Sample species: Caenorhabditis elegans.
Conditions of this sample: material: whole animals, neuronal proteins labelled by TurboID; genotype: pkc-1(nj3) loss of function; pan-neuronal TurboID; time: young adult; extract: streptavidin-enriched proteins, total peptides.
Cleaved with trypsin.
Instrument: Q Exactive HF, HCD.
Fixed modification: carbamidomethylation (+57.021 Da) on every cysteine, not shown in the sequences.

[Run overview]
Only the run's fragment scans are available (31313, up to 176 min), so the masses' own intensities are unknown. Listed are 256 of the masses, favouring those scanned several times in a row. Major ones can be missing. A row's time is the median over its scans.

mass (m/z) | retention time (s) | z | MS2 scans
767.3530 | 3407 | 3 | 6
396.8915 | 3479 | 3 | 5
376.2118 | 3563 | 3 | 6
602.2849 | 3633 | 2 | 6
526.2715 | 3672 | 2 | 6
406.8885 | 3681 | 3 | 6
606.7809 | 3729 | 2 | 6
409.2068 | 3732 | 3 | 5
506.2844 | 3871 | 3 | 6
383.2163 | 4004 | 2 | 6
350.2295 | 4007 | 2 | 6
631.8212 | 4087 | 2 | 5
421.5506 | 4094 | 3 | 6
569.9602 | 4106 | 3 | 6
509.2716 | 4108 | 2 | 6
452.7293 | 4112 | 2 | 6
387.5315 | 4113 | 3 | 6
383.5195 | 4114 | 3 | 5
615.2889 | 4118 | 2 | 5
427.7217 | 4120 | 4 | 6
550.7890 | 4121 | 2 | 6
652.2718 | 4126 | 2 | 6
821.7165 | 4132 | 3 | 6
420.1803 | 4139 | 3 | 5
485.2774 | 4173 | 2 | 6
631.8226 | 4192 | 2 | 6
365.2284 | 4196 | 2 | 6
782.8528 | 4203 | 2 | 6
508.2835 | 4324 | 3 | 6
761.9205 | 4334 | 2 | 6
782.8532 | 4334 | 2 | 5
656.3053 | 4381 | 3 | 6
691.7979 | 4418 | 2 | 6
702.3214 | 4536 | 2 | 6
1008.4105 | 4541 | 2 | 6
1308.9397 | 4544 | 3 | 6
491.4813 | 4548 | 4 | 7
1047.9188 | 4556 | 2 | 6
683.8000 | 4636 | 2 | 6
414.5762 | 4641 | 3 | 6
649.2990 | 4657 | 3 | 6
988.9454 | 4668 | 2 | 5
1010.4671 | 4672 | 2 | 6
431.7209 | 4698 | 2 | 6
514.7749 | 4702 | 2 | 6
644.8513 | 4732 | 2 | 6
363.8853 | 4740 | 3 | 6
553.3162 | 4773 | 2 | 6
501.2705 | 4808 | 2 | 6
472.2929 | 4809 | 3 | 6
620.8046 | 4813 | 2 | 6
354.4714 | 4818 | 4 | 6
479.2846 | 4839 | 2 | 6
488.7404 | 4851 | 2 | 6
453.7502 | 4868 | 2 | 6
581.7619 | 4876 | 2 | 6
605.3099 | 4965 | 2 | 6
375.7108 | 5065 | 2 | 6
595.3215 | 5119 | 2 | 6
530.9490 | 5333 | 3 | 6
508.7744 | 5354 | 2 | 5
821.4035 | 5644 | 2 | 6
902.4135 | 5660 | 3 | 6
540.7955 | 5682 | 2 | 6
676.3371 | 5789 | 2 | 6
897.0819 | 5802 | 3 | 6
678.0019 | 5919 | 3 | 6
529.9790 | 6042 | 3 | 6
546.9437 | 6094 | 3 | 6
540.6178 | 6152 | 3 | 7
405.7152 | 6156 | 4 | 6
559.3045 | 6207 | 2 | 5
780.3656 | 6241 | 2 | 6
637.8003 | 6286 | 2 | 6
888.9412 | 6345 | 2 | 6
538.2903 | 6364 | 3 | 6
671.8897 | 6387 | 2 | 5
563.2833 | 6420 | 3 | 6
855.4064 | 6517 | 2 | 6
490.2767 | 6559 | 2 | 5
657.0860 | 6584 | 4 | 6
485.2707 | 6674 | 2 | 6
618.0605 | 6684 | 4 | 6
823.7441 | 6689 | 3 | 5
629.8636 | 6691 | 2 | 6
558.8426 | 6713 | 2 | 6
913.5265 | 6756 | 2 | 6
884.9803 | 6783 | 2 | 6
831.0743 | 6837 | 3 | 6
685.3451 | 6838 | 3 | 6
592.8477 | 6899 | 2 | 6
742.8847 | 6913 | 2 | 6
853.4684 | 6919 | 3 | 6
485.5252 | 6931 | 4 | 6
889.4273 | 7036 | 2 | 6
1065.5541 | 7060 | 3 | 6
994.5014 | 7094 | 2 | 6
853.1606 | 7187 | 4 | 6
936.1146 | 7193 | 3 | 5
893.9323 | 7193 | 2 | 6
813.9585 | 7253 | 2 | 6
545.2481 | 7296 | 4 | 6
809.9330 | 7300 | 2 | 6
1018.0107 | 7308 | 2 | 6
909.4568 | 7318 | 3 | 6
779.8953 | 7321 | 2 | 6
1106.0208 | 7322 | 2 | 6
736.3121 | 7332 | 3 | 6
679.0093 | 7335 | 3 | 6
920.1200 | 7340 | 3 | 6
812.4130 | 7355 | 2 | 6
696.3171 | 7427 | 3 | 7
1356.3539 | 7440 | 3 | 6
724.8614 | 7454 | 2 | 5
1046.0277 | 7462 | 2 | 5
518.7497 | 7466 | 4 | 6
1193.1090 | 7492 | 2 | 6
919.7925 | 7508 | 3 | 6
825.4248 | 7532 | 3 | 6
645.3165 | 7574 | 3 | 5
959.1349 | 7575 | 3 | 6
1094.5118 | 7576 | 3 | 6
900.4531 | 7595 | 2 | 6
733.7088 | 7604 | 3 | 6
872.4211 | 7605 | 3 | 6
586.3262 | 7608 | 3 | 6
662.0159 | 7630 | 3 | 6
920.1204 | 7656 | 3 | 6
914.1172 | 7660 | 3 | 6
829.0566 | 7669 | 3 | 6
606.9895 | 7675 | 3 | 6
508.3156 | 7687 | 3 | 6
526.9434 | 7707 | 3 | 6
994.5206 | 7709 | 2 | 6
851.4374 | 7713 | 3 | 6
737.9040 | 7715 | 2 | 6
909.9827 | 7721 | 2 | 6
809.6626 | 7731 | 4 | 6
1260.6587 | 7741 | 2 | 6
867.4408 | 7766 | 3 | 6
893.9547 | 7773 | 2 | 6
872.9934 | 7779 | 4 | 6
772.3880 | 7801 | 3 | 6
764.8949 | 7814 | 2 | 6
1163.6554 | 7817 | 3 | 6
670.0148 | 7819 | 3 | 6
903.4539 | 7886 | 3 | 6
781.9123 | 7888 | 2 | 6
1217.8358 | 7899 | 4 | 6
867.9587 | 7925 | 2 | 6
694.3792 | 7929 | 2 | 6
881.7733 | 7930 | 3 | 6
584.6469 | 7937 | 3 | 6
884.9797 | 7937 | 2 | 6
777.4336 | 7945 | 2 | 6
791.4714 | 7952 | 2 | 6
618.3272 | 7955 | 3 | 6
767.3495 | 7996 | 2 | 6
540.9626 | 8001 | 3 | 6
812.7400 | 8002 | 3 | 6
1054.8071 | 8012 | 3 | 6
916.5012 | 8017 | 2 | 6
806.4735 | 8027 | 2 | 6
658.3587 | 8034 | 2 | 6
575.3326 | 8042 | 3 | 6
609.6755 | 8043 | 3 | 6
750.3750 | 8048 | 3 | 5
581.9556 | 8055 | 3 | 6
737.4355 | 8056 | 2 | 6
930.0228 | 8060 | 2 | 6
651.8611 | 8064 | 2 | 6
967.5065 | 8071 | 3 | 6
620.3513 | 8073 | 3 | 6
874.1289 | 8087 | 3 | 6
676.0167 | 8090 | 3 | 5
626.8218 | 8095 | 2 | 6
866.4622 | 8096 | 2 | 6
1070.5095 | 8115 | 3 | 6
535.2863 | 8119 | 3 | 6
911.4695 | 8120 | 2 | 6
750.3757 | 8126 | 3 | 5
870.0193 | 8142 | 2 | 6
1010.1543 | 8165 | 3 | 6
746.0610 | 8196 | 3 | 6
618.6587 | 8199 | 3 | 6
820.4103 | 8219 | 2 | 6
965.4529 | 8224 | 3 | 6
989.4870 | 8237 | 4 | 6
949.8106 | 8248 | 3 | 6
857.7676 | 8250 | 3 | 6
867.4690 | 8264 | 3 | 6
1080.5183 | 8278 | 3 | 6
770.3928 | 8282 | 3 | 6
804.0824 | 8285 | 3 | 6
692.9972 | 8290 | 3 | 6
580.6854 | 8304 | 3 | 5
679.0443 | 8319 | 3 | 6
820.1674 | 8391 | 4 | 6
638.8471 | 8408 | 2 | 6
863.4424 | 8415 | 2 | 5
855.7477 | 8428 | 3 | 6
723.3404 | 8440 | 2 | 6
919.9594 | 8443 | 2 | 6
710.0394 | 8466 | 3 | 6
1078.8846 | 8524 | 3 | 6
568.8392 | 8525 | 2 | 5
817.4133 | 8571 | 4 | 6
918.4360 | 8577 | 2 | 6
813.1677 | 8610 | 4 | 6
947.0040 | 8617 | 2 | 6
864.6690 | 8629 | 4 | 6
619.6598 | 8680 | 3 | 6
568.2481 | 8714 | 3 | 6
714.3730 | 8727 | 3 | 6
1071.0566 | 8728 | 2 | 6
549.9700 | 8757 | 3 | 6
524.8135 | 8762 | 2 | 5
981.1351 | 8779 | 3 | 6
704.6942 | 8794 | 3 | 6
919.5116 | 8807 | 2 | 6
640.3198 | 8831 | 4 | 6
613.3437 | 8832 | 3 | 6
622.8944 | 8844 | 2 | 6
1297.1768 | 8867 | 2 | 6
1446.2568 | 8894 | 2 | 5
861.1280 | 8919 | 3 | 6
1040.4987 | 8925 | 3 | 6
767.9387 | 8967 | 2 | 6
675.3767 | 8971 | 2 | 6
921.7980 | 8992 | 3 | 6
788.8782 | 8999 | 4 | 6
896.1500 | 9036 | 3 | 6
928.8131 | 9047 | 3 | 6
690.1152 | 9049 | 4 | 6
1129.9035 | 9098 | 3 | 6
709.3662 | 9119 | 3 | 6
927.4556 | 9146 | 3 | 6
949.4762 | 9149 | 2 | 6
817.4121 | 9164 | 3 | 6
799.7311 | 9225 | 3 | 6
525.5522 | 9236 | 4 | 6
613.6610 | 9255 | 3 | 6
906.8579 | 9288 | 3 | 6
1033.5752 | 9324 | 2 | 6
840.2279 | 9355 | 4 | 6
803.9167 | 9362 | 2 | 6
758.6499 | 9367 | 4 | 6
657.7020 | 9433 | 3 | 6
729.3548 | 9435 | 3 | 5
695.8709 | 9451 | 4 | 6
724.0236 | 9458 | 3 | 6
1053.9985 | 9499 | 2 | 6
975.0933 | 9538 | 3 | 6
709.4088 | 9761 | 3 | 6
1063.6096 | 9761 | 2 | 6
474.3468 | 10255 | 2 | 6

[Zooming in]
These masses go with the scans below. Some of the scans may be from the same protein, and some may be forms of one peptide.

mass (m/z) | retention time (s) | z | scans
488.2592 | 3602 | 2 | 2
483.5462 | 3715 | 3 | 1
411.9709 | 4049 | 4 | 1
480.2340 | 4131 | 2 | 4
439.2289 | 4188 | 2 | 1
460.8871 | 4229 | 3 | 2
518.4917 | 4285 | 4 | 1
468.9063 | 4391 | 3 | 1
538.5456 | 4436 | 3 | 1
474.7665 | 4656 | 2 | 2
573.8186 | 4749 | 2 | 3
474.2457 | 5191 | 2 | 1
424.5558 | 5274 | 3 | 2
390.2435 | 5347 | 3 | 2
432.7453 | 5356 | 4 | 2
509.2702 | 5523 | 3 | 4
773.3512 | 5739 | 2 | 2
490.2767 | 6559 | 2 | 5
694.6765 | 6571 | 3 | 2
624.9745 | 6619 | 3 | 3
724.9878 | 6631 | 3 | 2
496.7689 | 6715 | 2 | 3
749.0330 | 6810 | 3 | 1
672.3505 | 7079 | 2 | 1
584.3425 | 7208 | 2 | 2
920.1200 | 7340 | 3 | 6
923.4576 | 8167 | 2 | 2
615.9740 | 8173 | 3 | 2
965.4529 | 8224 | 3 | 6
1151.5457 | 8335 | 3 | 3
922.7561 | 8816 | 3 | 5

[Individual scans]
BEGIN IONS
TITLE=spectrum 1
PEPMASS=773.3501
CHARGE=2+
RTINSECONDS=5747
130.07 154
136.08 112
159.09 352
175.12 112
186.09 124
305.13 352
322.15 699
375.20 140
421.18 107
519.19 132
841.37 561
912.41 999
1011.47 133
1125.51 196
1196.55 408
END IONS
Marked peaks: y1 175.12, y3 375.20, y7 841.37, y8 912.41, y9 1011.47, y10 1125.51, y11 1196.55, b3 421.18, a2 322.15, int(AN) 186.09, imm. Y 136.08, imm. W 159.09
Putative peptide: WYANVASYTDAER
Certainty: 99%
Alternatives: nothing close

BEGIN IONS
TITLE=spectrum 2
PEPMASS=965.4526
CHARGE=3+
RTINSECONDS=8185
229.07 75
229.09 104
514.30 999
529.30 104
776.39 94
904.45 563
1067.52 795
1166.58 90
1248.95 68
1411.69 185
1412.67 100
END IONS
Marked peaks: y4 514.30, y6 776.39, y8 904.45, y9 1067.52, y10 1166.58, y13 1411.69, b5 529.30
Putative peptide: KEGLTPFFACCTAGSTVYGAFDPLER
Certainty: 90%
Alternatives: nothing close

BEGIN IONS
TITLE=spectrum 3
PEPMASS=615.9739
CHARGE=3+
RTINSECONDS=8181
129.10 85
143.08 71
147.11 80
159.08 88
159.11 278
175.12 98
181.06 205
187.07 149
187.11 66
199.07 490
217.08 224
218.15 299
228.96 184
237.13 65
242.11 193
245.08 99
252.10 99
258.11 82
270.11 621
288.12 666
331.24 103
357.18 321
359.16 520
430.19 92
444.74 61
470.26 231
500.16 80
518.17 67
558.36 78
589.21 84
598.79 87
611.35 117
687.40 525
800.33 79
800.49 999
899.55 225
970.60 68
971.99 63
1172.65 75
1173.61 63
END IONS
Marked peaks: y1 147.11, y2 218.15, y3 331.24, y5 558.36, y6 687.40, y7 800.49, y8 899.55, y9 970.60, y11 1172.65, b2 217.08, b3 288.12, b4 359.16, b5 430.19, y1-H2O 129.10, b2-H2O 199.07, b3-H2O 270.11, int(AA) 143.08, int(SA) 159.08, int(AD) 187.07, int(DE) 245.08, int(AAD) 258.11, int(LEN) 357.18, int(LENL) 470.26
Putative peptide: [Acetyl]-SSAAADESDAVLENLIAK
Certainty: 99%
Alternatives: nothing close

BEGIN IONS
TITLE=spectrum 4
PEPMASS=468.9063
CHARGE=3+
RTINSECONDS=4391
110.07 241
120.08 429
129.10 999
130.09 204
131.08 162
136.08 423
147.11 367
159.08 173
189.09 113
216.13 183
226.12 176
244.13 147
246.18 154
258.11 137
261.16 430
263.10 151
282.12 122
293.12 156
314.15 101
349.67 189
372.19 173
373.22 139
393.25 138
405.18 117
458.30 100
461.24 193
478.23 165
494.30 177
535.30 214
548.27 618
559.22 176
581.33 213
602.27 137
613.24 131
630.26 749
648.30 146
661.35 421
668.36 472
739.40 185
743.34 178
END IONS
Marked peaks: y1 147.11, y2 246.18, y3 393.25, y4 494.30, y5 581.33, y6 668.36, y7 739.40, b2 216.13, b4 478.23, y1-H2O 129.10, y1-NH3 130.09, b6-H2O 648.30, imm. F 120.08
Putative peptide: SKFDSTASSTFVK
Certainty: 99%
Alternatives: nothing close

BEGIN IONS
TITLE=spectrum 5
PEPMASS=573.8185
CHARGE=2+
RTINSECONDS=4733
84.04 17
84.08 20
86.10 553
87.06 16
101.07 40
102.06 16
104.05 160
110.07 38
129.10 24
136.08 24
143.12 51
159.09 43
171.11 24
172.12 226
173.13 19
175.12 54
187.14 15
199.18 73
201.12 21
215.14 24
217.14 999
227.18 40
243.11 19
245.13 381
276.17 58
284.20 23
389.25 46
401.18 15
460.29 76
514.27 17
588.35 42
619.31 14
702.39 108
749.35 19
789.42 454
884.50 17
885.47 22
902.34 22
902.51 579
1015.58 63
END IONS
Marked peaks: y1 175.12, y2 276.17, y3 389.25, y4 460.29, y5 588.35, y6 702.39, y7 789.42, y8 902.51, y9 1015.58, b2 245.13, y8-NH3 885.47, a2 217.14, int(IS-CO) 173.13, int(IT-CO) 187.14, int(II-CO) 199.18, int(IS) 201.12, int(IT) 215.14, int(II) 227.18, int(NQ) 243.11, int(SNQA) 401.18, imm. Q-NH3 84.04, imm. L/I 86.10, imm. N 87.06, imm. Q 101.07, imm. M 104.05
Putative peptide: MIISNQAITR
Certainty: 99%
Alternatives: nothing close

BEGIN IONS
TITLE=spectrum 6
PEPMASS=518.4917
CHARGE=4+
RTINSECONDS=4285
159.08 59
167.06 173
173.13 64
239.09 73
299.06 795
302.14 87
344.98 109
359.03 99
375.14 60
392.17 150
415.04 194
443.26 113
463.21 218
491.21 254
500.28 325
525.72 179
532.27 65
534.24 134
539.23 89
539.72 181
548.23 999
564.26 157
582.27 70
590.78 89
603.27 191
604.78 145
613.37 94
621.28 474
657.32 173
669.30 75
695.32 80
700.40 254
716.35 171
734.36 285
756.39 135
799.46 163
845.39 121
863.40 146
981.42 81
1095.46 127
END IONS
Marked peaks: none made
Putative peptide: not identified
Seems to contain ions of: AKEEQAVVSLGPQAK, charge 3, m/z 518.95; its peaks: y4 443.26, y5 500.28, y6 613.37, b6 657.32, y7 700.40, b7 756.39, y8 799.46

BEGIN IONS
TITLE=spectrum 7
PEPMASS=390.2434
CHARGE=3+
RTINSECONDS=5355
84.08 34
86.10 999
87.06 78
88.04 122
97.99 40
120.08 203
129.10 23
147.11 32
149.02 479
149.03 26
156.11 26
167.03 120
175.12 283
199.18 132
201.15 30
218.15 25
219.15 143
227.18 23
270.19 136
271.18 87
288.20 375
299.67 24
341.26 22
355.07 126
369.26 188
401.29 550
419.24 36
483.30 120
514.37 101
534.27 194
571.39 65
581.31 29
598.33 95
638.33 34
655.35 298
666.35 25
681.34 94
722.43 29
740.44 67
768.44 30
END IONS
Marked peaks: y1 175.12, y2 288.20, y3 401.29, y3(2+) 201.15, y4 514.37, y5 571.39, b2 270.19, b3 369.26, b4 483.30, b5 598.33, b5(2+) 299.67, b6 655.35, b7 768.44, y2-NH3 271.18, b5-NH3 581.31, b6-NH3 638.33, a3 341.26, a7 740.44, int(LI-CO) 199.18, int(LI) 227.18, imm. L/I 86.10, imm. N 87.06, imm. D 88.04
Putative peptide: RLVNDGLIIR
Certainty: 99%
Alternatives: nothing close

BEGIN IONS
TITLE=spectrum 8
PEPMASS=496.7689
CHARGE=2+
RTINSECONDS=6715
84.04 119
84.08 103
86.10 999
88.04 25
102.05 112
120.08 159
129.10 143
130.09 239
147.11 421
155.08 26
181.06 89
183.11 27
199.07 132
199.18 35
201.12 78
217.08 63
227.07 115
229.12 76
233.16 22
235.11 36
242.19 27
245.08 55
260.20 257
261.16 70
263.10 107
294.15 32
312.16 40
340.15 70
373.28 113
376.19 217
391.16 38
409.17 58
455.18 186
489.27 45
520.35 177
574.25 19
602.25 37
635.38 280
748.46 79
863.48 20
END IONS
Marked peaks: y1 147.11, y2 260.20, y3 373.28, y4 520.35, y5 635.38, y6 748.46, y7 863.48, b2 245.08, y1-H2O 129.10, y1-NH3 130.09, y2-H2O 242.19, b2-H2O 227.07, b3-H2O 340.15, b4-H2O 455.18, b5-H2O 602.25, a1 102.05, a2 217.08, int(DL-CO) 201.12, int(DL) 229.12, int(FL-CO) 233.16, int(DF-CO) 235.11, int(FL) 261.16, int(DF) 263.10, int(LDF) 376.19, int(LDFL) 489.27, imm. E-H2O 84.04, imm. K-NH3 84.08, imm. L/I 86.10, imm. D 88.04, imm. F 120.08
Putative peptide: EDLDFLIK
Certainty: 99%
Alternatives: nothing close

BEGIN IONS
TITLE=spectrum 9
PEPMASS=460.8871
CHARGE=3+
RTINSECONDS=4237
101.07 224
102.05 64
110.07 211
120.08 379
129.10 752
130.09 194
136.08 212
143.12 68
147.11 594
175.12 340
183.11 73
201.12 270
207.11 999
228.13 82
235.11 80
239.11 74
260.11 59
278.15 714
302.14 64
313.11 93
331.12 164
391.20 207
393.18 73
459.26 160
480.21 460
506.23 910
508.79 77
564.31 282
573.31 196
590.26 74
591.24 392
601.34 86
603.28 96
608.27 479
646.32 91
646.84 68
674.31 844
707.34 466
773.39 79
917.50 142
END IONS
Marked peaks: y1 147.11, y2 278.15, y3 393.18, y4 480.21, y5 608.27, y6 707.34, b3 391.20, b4 506.23, b5 603.28, b5(2+) 302.14, b6 674.31, b7 773.39, y1-H2O 129.10, y1-NH3 130.09, y5-H2O 590.26, y5-NH3 591.24, a6 646.32, int(VQ) 228.13, int(QSD-H2O) 313.11, int(QSD) 331.12, imm. Q 101.07, imm. F 120.08
Putative peptide: KFDDPAVQSDMK
Certainty: 99%
Alternatives: nothing close

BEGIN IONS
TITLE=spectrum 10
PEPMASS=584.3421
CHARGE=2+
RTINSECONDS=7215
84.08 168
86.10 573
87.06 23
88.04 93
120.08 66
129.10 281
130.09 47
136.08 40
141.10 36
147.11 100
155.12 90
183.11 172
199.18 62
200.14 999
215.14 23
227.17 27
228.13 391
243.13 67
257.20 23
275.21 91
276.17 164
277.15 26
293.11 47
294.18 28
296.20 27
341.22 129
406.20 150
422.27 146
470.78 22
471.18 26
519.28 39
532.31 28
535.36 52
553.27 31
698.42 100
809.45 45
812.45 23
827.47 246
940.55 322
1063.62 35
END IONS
Marked peaks: y1 147.11, y2 275.21, y3 422.27, y4 535.36, y5 698.42, y6 827.47, y7 940.55, y7(2+) 470.78, b2 228.13, b3 341.22, y1-H2O 129.10, y1-NH3 130.09, y2-H2O 257.20, y6-H2O 809.45, a1 87.06, a2 200.14, int(LI-CO) 199.18, int(IE-CO) 215.14, int(LI) 227.17, int(IE) 243.13, int(FK) 276.17, int(YI) 277.15, int(EY) 293.11, int(IEY) 406.20, int(LIEY) 519.28, int(EYIF) 553.27, imm. K-NH3 84.08, imm. L/I 86.10, imm. F 120.08, imm. Y 136.08
Putative peptide: NLIEYIFKK
Certainty: 99%
Alternatives: nothing close

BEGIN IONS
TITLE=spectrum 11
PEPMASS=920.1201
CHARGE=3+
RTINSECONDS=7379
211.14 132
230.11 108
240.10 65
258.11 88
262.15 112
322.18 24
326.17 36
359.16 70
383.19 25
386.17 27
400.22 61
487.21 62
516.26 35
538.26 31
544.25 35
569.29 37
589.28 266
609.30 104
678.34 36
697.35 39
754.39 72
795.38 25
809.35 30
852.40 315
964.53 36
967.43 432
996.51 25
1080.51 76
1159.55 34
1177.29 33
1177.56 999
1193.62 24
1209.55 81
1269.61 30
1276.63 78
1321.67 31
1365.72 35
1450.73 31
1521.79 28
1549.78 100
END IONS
Marked peaks: none made
Putative peptide: unknown

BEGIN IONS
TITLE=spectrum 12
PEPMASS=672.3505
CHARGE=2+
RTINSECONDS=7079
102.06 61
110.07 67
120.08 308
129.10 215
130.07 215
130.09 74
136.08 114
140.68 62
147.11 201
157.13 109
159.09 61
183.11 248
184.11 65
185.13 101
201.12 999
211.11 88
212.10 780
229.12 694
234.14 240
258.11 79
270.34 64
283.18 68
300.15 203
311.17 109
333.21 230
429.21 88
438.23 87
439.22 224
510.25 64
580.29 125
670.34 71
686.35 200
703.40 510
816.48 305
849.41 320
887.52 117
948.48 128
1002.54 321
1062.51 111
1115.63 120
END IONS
Marked peaks: y1 147.11, y2 234.14, y4 438.23, y6 686.35, y7 849.41, y8 948.48, y9 1062.51, y10(2+) 580.29, b2 185.13, y1-H2O 129.10, y1-NH3 130.09, a2 157.13, int(PNV) 311.17, imm. F 120.08, imm. Y 136.08
Putative peptide: IAPNVYTFFGSK
Certainty: 99%
Alternatives: nothing close
Probable co-eluting peptide: EVLDALGEALVSK, charge 2, m/z 672.38; its peaks: b2 229.12, y3 333.21, y7 703.40, y8 816.48, y9 887.52, y10 1002.54, y11 1115.63

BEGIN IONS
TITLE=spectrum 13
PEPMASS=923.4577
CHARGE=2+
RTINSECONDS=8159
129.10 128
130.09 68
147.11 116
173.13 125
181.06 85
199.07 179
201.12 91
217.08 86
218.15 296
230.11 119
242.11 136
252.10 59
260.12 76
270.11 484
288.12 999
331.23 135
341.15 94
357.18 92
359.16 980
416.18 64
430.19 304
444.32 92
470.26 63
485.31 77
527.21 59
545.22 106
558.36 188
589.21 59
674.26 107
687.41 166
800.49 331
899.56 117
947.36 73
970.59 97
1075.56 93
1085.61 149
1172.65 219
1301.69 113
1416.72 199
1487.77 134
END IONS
Same neutral mass as scan 3, at another charge and at about the same time. Recurring here: that scan's y2, y3, y5, y6, y7, y8, y9 and y11.
Marked peaks: y1 147.11, y2 218.15, y3 331.23, y4 444.32, y5 558.36, y6 687.41, y7 800.49, y8 899.56, y9 970.59, y10 1085.61, y11 1172.65, y12 1301.69, y13 1416.72, y14 1487.77, b2 217.08, b3 288.12, b4 359.16, b5 430.19, b6 545.22, b7 674.26, b10 947.36, y1-H2O 129.10, y1-NH3 130.09, y2-NH3 201.12, b2-H2O 199.07, b3-H2O 270.11, b4-H2O 341.15, b6-H2O 527.21, a3 260.12, int(SAA) 230.11, int(LEN) 357.18, int(LENL) 470.26
Putative peptide: [Acetyl]-SSAAADESDAVLENLIAK
Certainty: 99%
Alternatives: nothing close

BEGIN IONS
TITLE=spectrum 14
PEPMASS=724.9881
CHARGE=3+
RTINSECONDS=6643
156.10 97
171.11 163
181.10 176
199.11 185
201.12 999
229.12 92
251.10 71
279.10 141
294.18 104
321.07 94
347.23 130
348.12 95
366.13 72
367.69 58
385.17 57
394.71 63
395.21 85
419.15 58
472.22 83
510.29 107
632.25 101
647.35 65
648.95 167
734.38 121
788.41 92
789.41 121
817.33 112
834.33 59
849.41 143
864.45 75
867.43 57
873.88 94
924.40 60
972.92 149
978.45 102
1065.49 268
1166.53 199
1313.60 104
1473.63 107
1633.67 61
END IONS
Marked peaks: y3 347.23, y4 510.29, y5 647.35, y6 734.38, y6(2+) 367.69, y7 849.41, y8 978.45, y9 1065.49, y10 1166.53, y11 1313.60, y12 1473.63, y13 1633.67, y13(2+) 817.33, y14(2+) 873.88, y15(2+) 924.40, y16(2+) 972.92, y16(3+) 648.95, b2 229.12, a2 201.12, int(PT-CO) 171.11, int(PT-H2O) 181.10, int(PT) 199.11, int(YS) 251.10, int(CC) 321.07, int(PTLC) 472.22, int(PTLCC) 632.25
Putative peptide: DIPTLCCFTSEDSHYSIK
Certainty: 99%
Alternatives: nothing close

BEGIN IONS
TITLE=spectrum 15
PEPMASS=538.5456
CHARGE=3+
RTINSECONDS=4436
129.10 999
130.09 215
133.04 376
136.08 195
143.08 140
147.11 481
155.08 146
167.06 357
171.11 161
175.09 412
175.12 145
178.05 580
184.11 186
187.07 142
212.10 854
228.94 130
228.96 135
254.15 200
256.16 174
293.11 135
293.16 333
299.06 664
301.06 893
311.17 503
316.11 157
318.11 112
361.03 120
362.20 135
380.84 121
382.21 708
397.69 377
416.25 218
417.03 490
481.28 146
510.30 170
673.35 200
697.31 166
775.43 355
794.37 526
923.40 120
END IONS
Marked peaks: none made
Putative peptide: no reliable match

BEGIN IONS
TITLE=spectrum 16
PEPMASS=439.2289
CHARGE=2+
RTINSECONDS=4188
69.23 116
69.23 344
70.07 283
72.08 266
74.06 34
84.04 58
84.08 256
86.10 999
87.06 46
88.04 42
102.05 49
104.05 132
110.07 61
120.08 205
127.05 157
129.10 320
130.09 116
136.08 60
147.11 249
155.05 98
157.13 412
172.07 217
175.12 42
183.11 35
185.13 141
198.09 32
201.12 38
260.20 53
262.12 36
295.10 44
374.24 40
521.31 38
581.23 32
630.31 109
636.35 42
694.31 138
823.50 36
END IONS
Marked peaks: y1 147.11, y2 260.20, y3 374.24, y4 521.31, b2 172.07, y1-H2O 129.10, y1-NH3 130.09, b2-NH3 155.05, imm. K-NH3 84.08, imm. L/I 86.10, imm. N 87.06, imm. F 120.08
Putative peptide: GNANFNLK
Certainty: 90%
Alternatives: nothing close

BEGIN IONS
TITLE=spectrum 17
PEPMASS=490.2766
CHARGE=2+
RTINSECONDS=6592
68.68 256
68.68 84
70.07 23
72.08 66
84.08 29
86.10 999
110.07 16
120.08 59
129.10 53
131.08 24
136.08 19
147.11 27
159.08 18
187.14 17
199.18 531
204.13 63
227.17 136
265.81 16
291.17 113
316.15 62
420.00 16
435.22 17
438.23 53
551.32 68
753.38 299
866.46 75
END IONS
Marked peaks: y1 147.11, y2 204.13, y3 291.17, y4 438.23, y5 551.32, y7 753.38, y8 866.46, b2 227.17, y1-H2O 129.10, a2 199.18, int(LSD) 316.15, imm. K-NH3 84.08, imm. L/I 86.10, imm. F 120.08
Putative peptide: LLSDLFSGK
Certainty: 99%
Alternatives: nothing close

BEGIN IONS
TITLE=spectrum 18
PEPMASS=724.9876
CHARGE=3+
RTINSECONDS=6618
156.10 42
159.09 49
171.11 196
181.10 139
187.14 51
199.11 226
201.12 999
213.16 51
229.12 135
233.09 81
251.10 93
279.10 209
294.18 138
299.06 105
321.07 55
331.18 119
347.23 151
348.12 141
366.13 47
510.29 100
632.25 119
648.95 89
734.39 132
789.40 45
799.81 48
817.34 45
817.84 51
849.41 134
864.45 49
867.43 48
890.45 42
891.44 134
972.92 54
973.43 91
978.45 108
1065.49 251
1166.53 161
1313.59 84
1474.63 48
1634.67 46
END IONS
The same precursor as scan 14 and at about the same time. The peaks in common include scan 14's y7, y8, y9, y10, y11, y13(2+), y16(2+) and y16(3+).
Marked peaks: y3 347.23, y4 510.29, y6 734.39, y7 849.41, y8 978.45, y9 1065.49, y10 1166.53, y11 1313.59, y13(2+) 817.34, y16(2+) 972.92, y16(3+) 648.95, b2 229.12, a2 201.12, int(PT-CO) 171.11, int(PT-H2O) 181.10, int(PT) 199.11, int(YS-H2O) 233.09, int(YS) 251.10, int(CC) 321.07, int(PTLCC) 632.25, y13(2+)+i 817.84
Putative peptide: DIPTLCCFTSEDSHYSIK
Certainty: 99%
Alternatives: nothing close

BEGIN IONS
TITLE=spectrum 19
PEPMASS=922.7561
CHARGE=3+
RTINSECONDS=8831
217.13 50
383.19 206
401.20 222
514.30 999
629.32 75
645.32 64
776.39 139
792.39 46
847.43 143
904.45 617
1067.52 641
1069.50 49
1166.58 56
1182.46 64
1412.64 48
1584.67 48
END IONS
Compared with scan 2, the neutral mass is about 128.09 Da lighter. The peaks in common include scan 2's y4, y6, y8, y9 and y10. Shifted by that mass: scan 2's b5 to 401.20 (b4 here).
Marked peaks: y4 514.30, y5 629.32, y6 776.39, y7 847.43, y8 904.45, y9 1067.52, y10 1166.58, b4 401.20, b6 645.32, b7 792.39, b4-H2O 383.19
Putative peptide: EGLTPFFACCTAGSTVYGAFDPLER
Certainty: 90%
Alternatives: nothing close

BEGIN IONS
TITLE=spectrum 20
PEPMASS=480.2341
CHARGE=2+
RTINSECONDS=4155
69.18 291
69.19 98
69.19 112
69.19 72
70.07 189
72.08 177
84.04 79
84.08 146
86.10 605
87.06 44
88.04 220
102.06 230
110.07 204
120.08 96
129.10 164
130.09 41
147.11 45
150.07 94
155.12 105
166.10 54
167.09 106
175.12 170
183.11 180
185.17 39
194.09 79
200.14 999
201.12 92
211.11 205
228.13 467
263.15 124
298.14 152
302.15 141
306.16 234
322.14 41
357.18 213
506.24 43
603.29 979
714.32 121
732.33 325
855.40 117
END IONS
Marked peaks: y1 175.12, y2 306.16, y4 506.24, y5 603.29, y5(2+) 302.15, y6 732.33, b2 228.13, b3 357.18, y6-H2O 714.32, b2-NH3 211.11, a1 87.06, a2 200.14, int(EPA) 298.14, imm. P 70.07, imm. E-H2O 84.04, imm. L/I 86.10, imm. E 102.06
Putative peptide: NLEPAEMR
Certainty: 99%
Alternatives: nothing close

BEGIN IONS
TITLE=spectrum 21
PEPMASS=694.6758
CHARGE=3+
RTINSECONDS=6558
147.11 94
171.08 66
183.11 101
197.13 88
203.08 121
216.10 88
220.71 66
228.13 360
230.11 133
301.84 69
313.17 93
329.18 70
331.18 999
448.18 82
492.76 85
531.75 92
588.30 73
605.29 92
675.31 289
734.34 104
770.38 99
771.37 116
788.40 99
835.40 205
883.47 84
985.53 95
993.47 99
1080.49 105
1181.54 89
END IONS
Marked peaks: none made
Putative peptide: no confident match

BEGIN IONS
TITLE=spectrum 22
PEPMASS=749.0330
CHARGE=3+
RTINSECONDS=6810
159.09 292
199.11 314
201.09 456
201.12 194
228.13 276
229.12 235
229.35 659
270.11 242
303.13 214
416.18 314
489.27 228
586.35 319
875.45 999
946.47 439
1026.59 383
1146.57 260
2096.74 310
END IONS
Marked peaks: y4 489.27, y8 875.45, y9 946.47, y11 1146.57, b2 201.09, b4 416.18, b3-H2O 270.11, int(VE-CO) 201.12, int(QV) 228.13, int(VE) 229.12, int(SSQ) 303.13
Putative peptide: [Acetyl]-ASSQVQDVELAEAGDTINEVK
Certainty: 90%
Alternatives: nothing close

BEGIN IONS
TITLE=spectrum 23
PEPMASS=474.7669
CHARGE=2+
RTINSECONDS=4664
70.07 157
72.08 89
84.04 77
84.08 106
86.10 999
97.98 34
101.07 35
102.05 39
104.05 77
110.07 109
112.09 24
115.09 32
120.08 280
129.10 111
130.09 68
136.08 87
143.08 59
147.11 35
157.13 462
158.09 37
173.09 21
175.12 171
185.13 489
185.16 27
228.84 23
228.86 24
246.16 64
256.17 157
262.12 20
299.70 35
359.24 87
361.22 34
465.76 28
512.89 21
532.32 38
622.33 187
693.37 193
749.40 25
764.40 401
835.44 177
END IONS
Marked peaks: y1 175.12, y3 361.22, y5 622.33, y6 693.37, y7 764.40, y8 835.44, b2 185.13, b3 256.17, y1-NH3 158.09, a2 157.13, p-H2O(2+) 465.76, int(AA-CO) 115.09, int(AA) 143.08, int(FN) 262.12, imm. V 72.08, imm. L/I 86.10, imm. R-NH3 112.09, imm. F 120.08
Putative peptide: LAAAFNVSR
Certainty: 99%
Alternatives: nothing close

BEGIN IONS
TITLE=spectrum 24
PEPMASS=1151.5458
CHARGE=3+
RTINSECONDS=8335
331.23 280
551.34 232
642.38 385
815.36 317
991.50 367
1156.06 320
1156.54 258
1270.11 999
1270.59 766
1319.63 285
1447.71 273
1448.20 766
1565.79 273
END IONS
Marked peaks: y3 331.23, y6 642.38, y9 991.50, y22(2+) 1156.06, y24(2+) 1270.11, y25(2+) 1319.63, y28(2+) 1447.71, b9 815.36, b14 1270.59, y28(2+)+i 1448.20
Putative peptide: AEGSDVANAVLDGADCVMLSGETAKGEYPVDALK
Certainty: 60%
Alternatives: something else, 40%

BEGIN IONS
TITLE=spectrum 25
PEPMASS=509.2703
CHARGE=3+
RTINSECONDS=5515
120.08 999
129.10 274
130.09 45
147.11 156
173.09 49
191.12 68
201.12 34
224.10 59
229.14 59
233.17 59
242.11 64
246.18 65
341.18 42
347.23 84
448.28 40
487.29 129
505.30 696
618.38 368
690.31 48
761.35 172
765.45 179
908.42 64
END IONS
Marked peaks: y1 147.11, y2 246.18, y3 347.23, y4 448.28, y5 505.30, y6 618.38, y7 765.45, b6 690.31, b7 761.35, b8 908.42, y1-H2O 129.10, y1-NH3 130.09, y5-H2O 487.29, int(TA) 173.09, int(TV) 201.12, imm. F 120.08
Putative peptide: MKETAEAFLGTTVK
Certainty: 99%
Alternatives: nothing close

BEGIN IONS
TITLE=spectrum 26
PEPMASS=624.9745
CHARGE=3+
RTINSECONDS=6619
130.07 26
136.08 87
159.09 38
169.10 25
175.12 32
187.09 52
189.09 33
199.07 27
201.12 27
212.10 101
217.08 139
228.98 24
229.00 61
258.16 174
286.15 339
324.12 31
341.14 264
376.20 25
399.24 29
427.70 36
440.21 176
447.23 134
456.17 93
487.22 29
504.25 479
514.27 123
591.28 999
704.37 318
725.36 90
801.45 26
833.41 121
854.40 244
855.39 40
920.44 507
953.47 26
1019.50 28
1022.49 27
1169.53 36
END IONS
Marked peaks: y1 175.12, y3 376.20, y4 447.23, y5 504.25, y6 591.28, y7 704.37, y8 833.41, y9 920.44, y10 1019.50, b2 286.15, b3 399.24, b4 514.27, b6 725.36, b7 854.40, b8 953.47, y5-NH3 487.22, b9-H2O 1022.49, a2 258.16, int(SE-CO) 189.09, int(SE-H2O) 199.07, int(IS) 201.12, int(PN) 212.10, int(SE) 217.08, int(PNE) 341.14, int(LDPN) 440.21, int(DPNE) 456.17, imm. W 159.09
Putative peptide: VWLDPNEVSEISGANSR
Certainty: 99%
Alternatives: nothing close

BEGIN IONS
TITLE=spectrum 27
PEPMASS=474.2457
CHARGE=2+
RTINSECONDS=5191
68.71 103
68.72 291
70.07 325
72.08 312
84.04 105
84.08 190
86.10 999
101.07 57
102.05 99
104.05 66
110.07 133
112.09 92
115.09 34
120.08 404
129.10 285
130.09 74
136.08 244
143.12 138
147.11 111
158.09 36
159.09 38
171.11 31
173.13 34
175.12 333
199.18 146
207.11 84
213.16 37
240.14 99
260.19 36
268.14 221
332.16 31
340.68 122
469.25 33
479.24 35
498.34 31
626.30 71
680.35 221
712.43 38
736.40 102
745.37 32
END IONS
Marked peaks: y1 175.12, y3 469.25, y5 680.35, y5(2+) 340.68, b2 268.14, b4 479.24, b5 626.30, y1-NH3 158.09, y5-NH3(2+) 332.16, a1 84.04, a2 240.14, imm. P 70.07, imm. Q 101.07, imm. R-NH3 112.09, imm. F 120.08
Putative peptide: [Gln->pyro-Glu]-QRPNFFR
Certainty: 95%
Alternatives: nothing close

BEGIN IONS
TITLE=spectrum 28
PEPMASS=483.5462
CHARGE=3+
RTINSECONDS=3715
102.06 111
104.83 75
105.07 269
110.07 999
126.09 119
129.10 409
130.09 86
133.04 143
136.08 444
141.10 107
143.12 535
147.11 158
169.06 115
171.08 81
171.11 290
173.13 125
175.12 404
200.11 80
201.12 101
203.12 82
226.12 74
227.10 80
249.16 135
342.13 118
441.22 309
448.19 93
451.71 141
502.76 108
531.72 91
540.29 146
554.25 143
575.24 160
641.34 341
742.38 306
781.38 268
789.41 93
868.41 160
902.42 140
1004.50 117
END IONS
Marked peaks: y1 175.12, y3 441.22, y4 540.29, y5 641.34, y6 742.38, y7 902.42, y7(2+) 451.71, y8(2+) 531.72, y9(2+) 575.24, b2-H2O 169.06, a1 102.06, int(GL-CO) 143.12, int(GL) 171.11, int(LS-CO) 173.13, int(LS) 201.12, imm. H 110.07, imm. C(cam) 133.04
Putative peptide: EGLSCCTTVHER
Certainty: 99%
Alternatives: nothing close

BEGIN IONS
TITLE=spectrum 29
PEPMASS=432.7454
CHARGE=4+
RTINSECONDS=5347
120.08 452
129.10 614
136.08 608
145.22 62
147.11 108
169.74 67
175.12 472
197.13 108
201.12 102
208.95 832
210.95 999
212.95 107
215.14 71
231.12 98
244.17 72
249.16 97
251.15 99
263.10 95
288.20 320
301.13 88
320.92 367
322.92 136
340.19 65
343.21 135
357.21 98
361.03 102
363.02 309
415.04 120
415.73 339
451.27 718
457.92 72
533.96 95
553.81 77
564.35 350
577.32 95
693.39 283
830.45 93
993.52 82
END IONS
Marked peaks: y1 175.12, y2 288.20, y3 451.27, y4 564.35, y5 693.39, y6 830.45, y6(2+) 415.73, y7 993.52, y8(2+) 553.81, y10(3+) 457.92, y12(3+) 533.96, b3 357.21, b3-NH3 340.19, int(HL) 251.15, int(YH) 301.13, imm. Y 136.08
Putative peptide: KLDKHLYHELYLR
Certainty: 99%
Alternatives: nothing close

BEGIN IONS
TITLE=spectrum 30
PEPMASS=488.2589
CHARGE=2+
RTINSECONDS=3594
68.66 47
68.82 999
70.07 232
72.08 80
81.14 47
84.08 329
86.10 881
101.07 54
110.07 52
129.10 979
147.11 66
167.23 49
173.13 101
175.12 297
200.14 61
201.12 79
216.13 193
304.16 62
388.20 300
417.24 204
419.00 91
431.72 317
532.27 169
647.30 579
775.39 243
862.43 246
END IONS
Marked peaks: y1 175.12, y2 304.16, y3 417.24, y4 532.27, y5 647.30, y6 775.39, y6(2+) 388.20, y7 862.43, y7(2+) 431.72, b2 201.12, a2 173.13, int(SK) 216.13, imm. K-NH3 84.08, imm. L/I 86.10
Putative peptide: LSKDDIER
Certainty: 99%
Alternatives: nothing close

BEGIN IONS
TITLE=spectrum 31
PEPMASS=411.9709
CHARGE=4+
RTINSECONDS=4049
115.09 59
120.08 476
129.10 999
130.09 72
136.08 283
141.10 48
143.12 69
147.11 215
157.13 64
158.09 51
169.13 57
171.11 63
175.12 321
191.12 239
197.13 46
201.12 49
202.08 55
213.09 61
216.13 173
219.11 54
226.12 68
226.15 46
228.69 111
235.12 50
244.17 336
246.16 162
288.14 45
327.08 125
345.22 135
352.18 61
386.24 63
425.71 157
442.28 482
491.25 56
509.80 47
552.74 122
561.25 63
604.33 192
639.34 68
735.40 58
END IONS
Marked peaks: y1 175.12, y2 246.16, y3 345.22, y4 442.28, b2 213.09, b5(2+) 235.12, b7(2+) 352.18, b8(2+) 425.71, y1-NH3 158.09, b5-H2O(2+) 226.12, imm. F 120.08
Putative peptide: PDGKAPHFPQQPVAR
Certainty: 99%
Alternatives: nothing close

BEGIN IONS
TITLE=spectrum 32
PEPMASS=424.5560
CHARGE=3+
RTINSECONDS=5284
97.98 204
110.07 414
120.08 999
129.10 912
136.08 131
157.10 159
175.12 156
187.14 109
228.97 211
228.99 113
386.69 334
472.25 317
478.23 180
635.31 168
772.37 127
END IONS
Marked peaks: y1 175.12, y4 472.25, y5 635.31, y6 772.37, y6(2+) 386.69, b2 157.10, a2 129.10, imm. H 110.07, imm. F 120.08, imm. Y 136.08
Putative peptide: GVFPVHYPAER
Certainty: 99%
Alternatives: nothing close

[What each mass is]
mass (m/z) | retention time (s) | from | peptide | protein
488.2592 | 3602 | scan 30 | LSKDDIER | hsp-1
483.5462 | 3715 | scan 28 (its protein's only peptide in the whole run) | EGLSCCTTVHER | sptl-2 (rests on one peptide)
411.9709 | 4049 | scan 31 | PDGKAPHFPQQPVAR | dim-1
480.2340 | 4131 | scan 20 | NLEPAEMR | unc-25
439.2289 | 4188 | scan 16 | GNANFNLK | dim-1
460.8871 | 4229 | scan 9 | KFDDPAVQSDMK | hsp-1
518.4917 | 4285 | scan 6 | not assigned | -
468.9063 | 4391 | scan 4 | SKFDSTASSTFVK | asp-6
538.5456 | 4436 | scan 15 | not assigned | -
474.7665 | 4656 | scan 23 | LAAAFNVSR | hadb-1
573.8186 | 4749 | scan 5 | MIISNQAITR | unc-25
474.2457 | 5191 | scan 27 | [Gln->pyro-Glu]-QRPNFFR | unc-25
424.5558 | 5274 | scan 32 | GVFPVHYPAER | pyk-1
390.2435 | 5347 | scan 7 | RLVNDGLIIR | rpl-19
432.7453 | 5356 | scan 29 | KLDKHLYHELYLR | rpl-19
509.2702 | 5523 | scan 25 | MKETAEAFLGTTVK | hsp-1
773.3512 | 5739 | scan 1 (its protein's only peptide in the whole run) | WYANVASYTDAER | eef-1B.1 (rests on one peptide)
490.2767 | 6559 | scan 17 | LLSDLFSGK | hsp-1
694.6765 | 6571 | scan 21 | not assigned | -
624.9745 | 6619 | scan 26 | VWLDPNEVSEISGANSR | rpl-19
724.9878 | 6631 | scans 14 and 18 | DIPTLCCFTSEDSHYSIK | unc-25
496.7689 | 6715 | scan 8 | EDLDFLIK | unc-25
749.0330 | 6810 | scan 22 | [Acetyl]-ASSQVQDVELAEAGDTINEVK | pyk-1
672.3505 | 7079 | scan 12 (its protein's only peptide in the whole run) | IAPNVYTFFGSK | ltah-1.2 (rests on one peptide)
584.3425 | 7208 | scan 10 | NLIEYIFKK | rpl-19
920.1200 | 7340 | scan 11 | not assigned | -
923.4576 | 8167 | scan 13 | [Acetyl]-SSAAADESDAVLENLIAK | unc-25
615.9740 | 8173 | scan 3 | [Acetyl]-SSAAADESDAVLENLIAK | unc-25
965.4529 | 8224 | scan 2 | KEGLTPFFACCTAGSTVYGAFDPLER | unc-25
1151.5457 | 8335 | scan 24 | AEGSDVANAVLDGADCVMLSGETAKGEYPVDALK (uncertain) | pyk-1, if the peptide is right
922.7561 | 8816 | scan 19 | EGLTPFFACCTAGSTVYGAFDPLER | unc-25

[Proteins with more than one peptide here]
- Scans 2, 3, 5, 8, 13, 14, 18, 19, 20 and 27: 8 peptides of Glutamate decarboxylase 1 (unc-25, G5EDB7). These scans cover residues 2-19, 193-210, 248-273, 438-445 and 474-498 of its 508 residues.
- Scans 7, 10, 26 and 29: 4 peptides of Large ribosomal subunit protein eL19 (rpl-19, O02639). These scans cover residues 22-38, 43-52, 114-126 and 137-145 of its 198 residues.
- Scans 9, 17, 25 and 30: 4 peptides of Heat shock protein hsp-1 (hsp-1, P09446). These scans cover residues 77-88, 128-141, 350-358 and 511-518 of its 640 residues.
- Scans 16 and 31: 2 peptides of Disorganized muscle protein 1 (dim-1, Q18066). These scans cover residues 318-332 and 408-415 of its 640 residues.
- Scans 22 and 32: 2 peptides of Pyruvate kinase (pyk-1, O17836). These scans cover residues 2-22 and 499-509 of its 562 residues. Scan 24 may belong here too.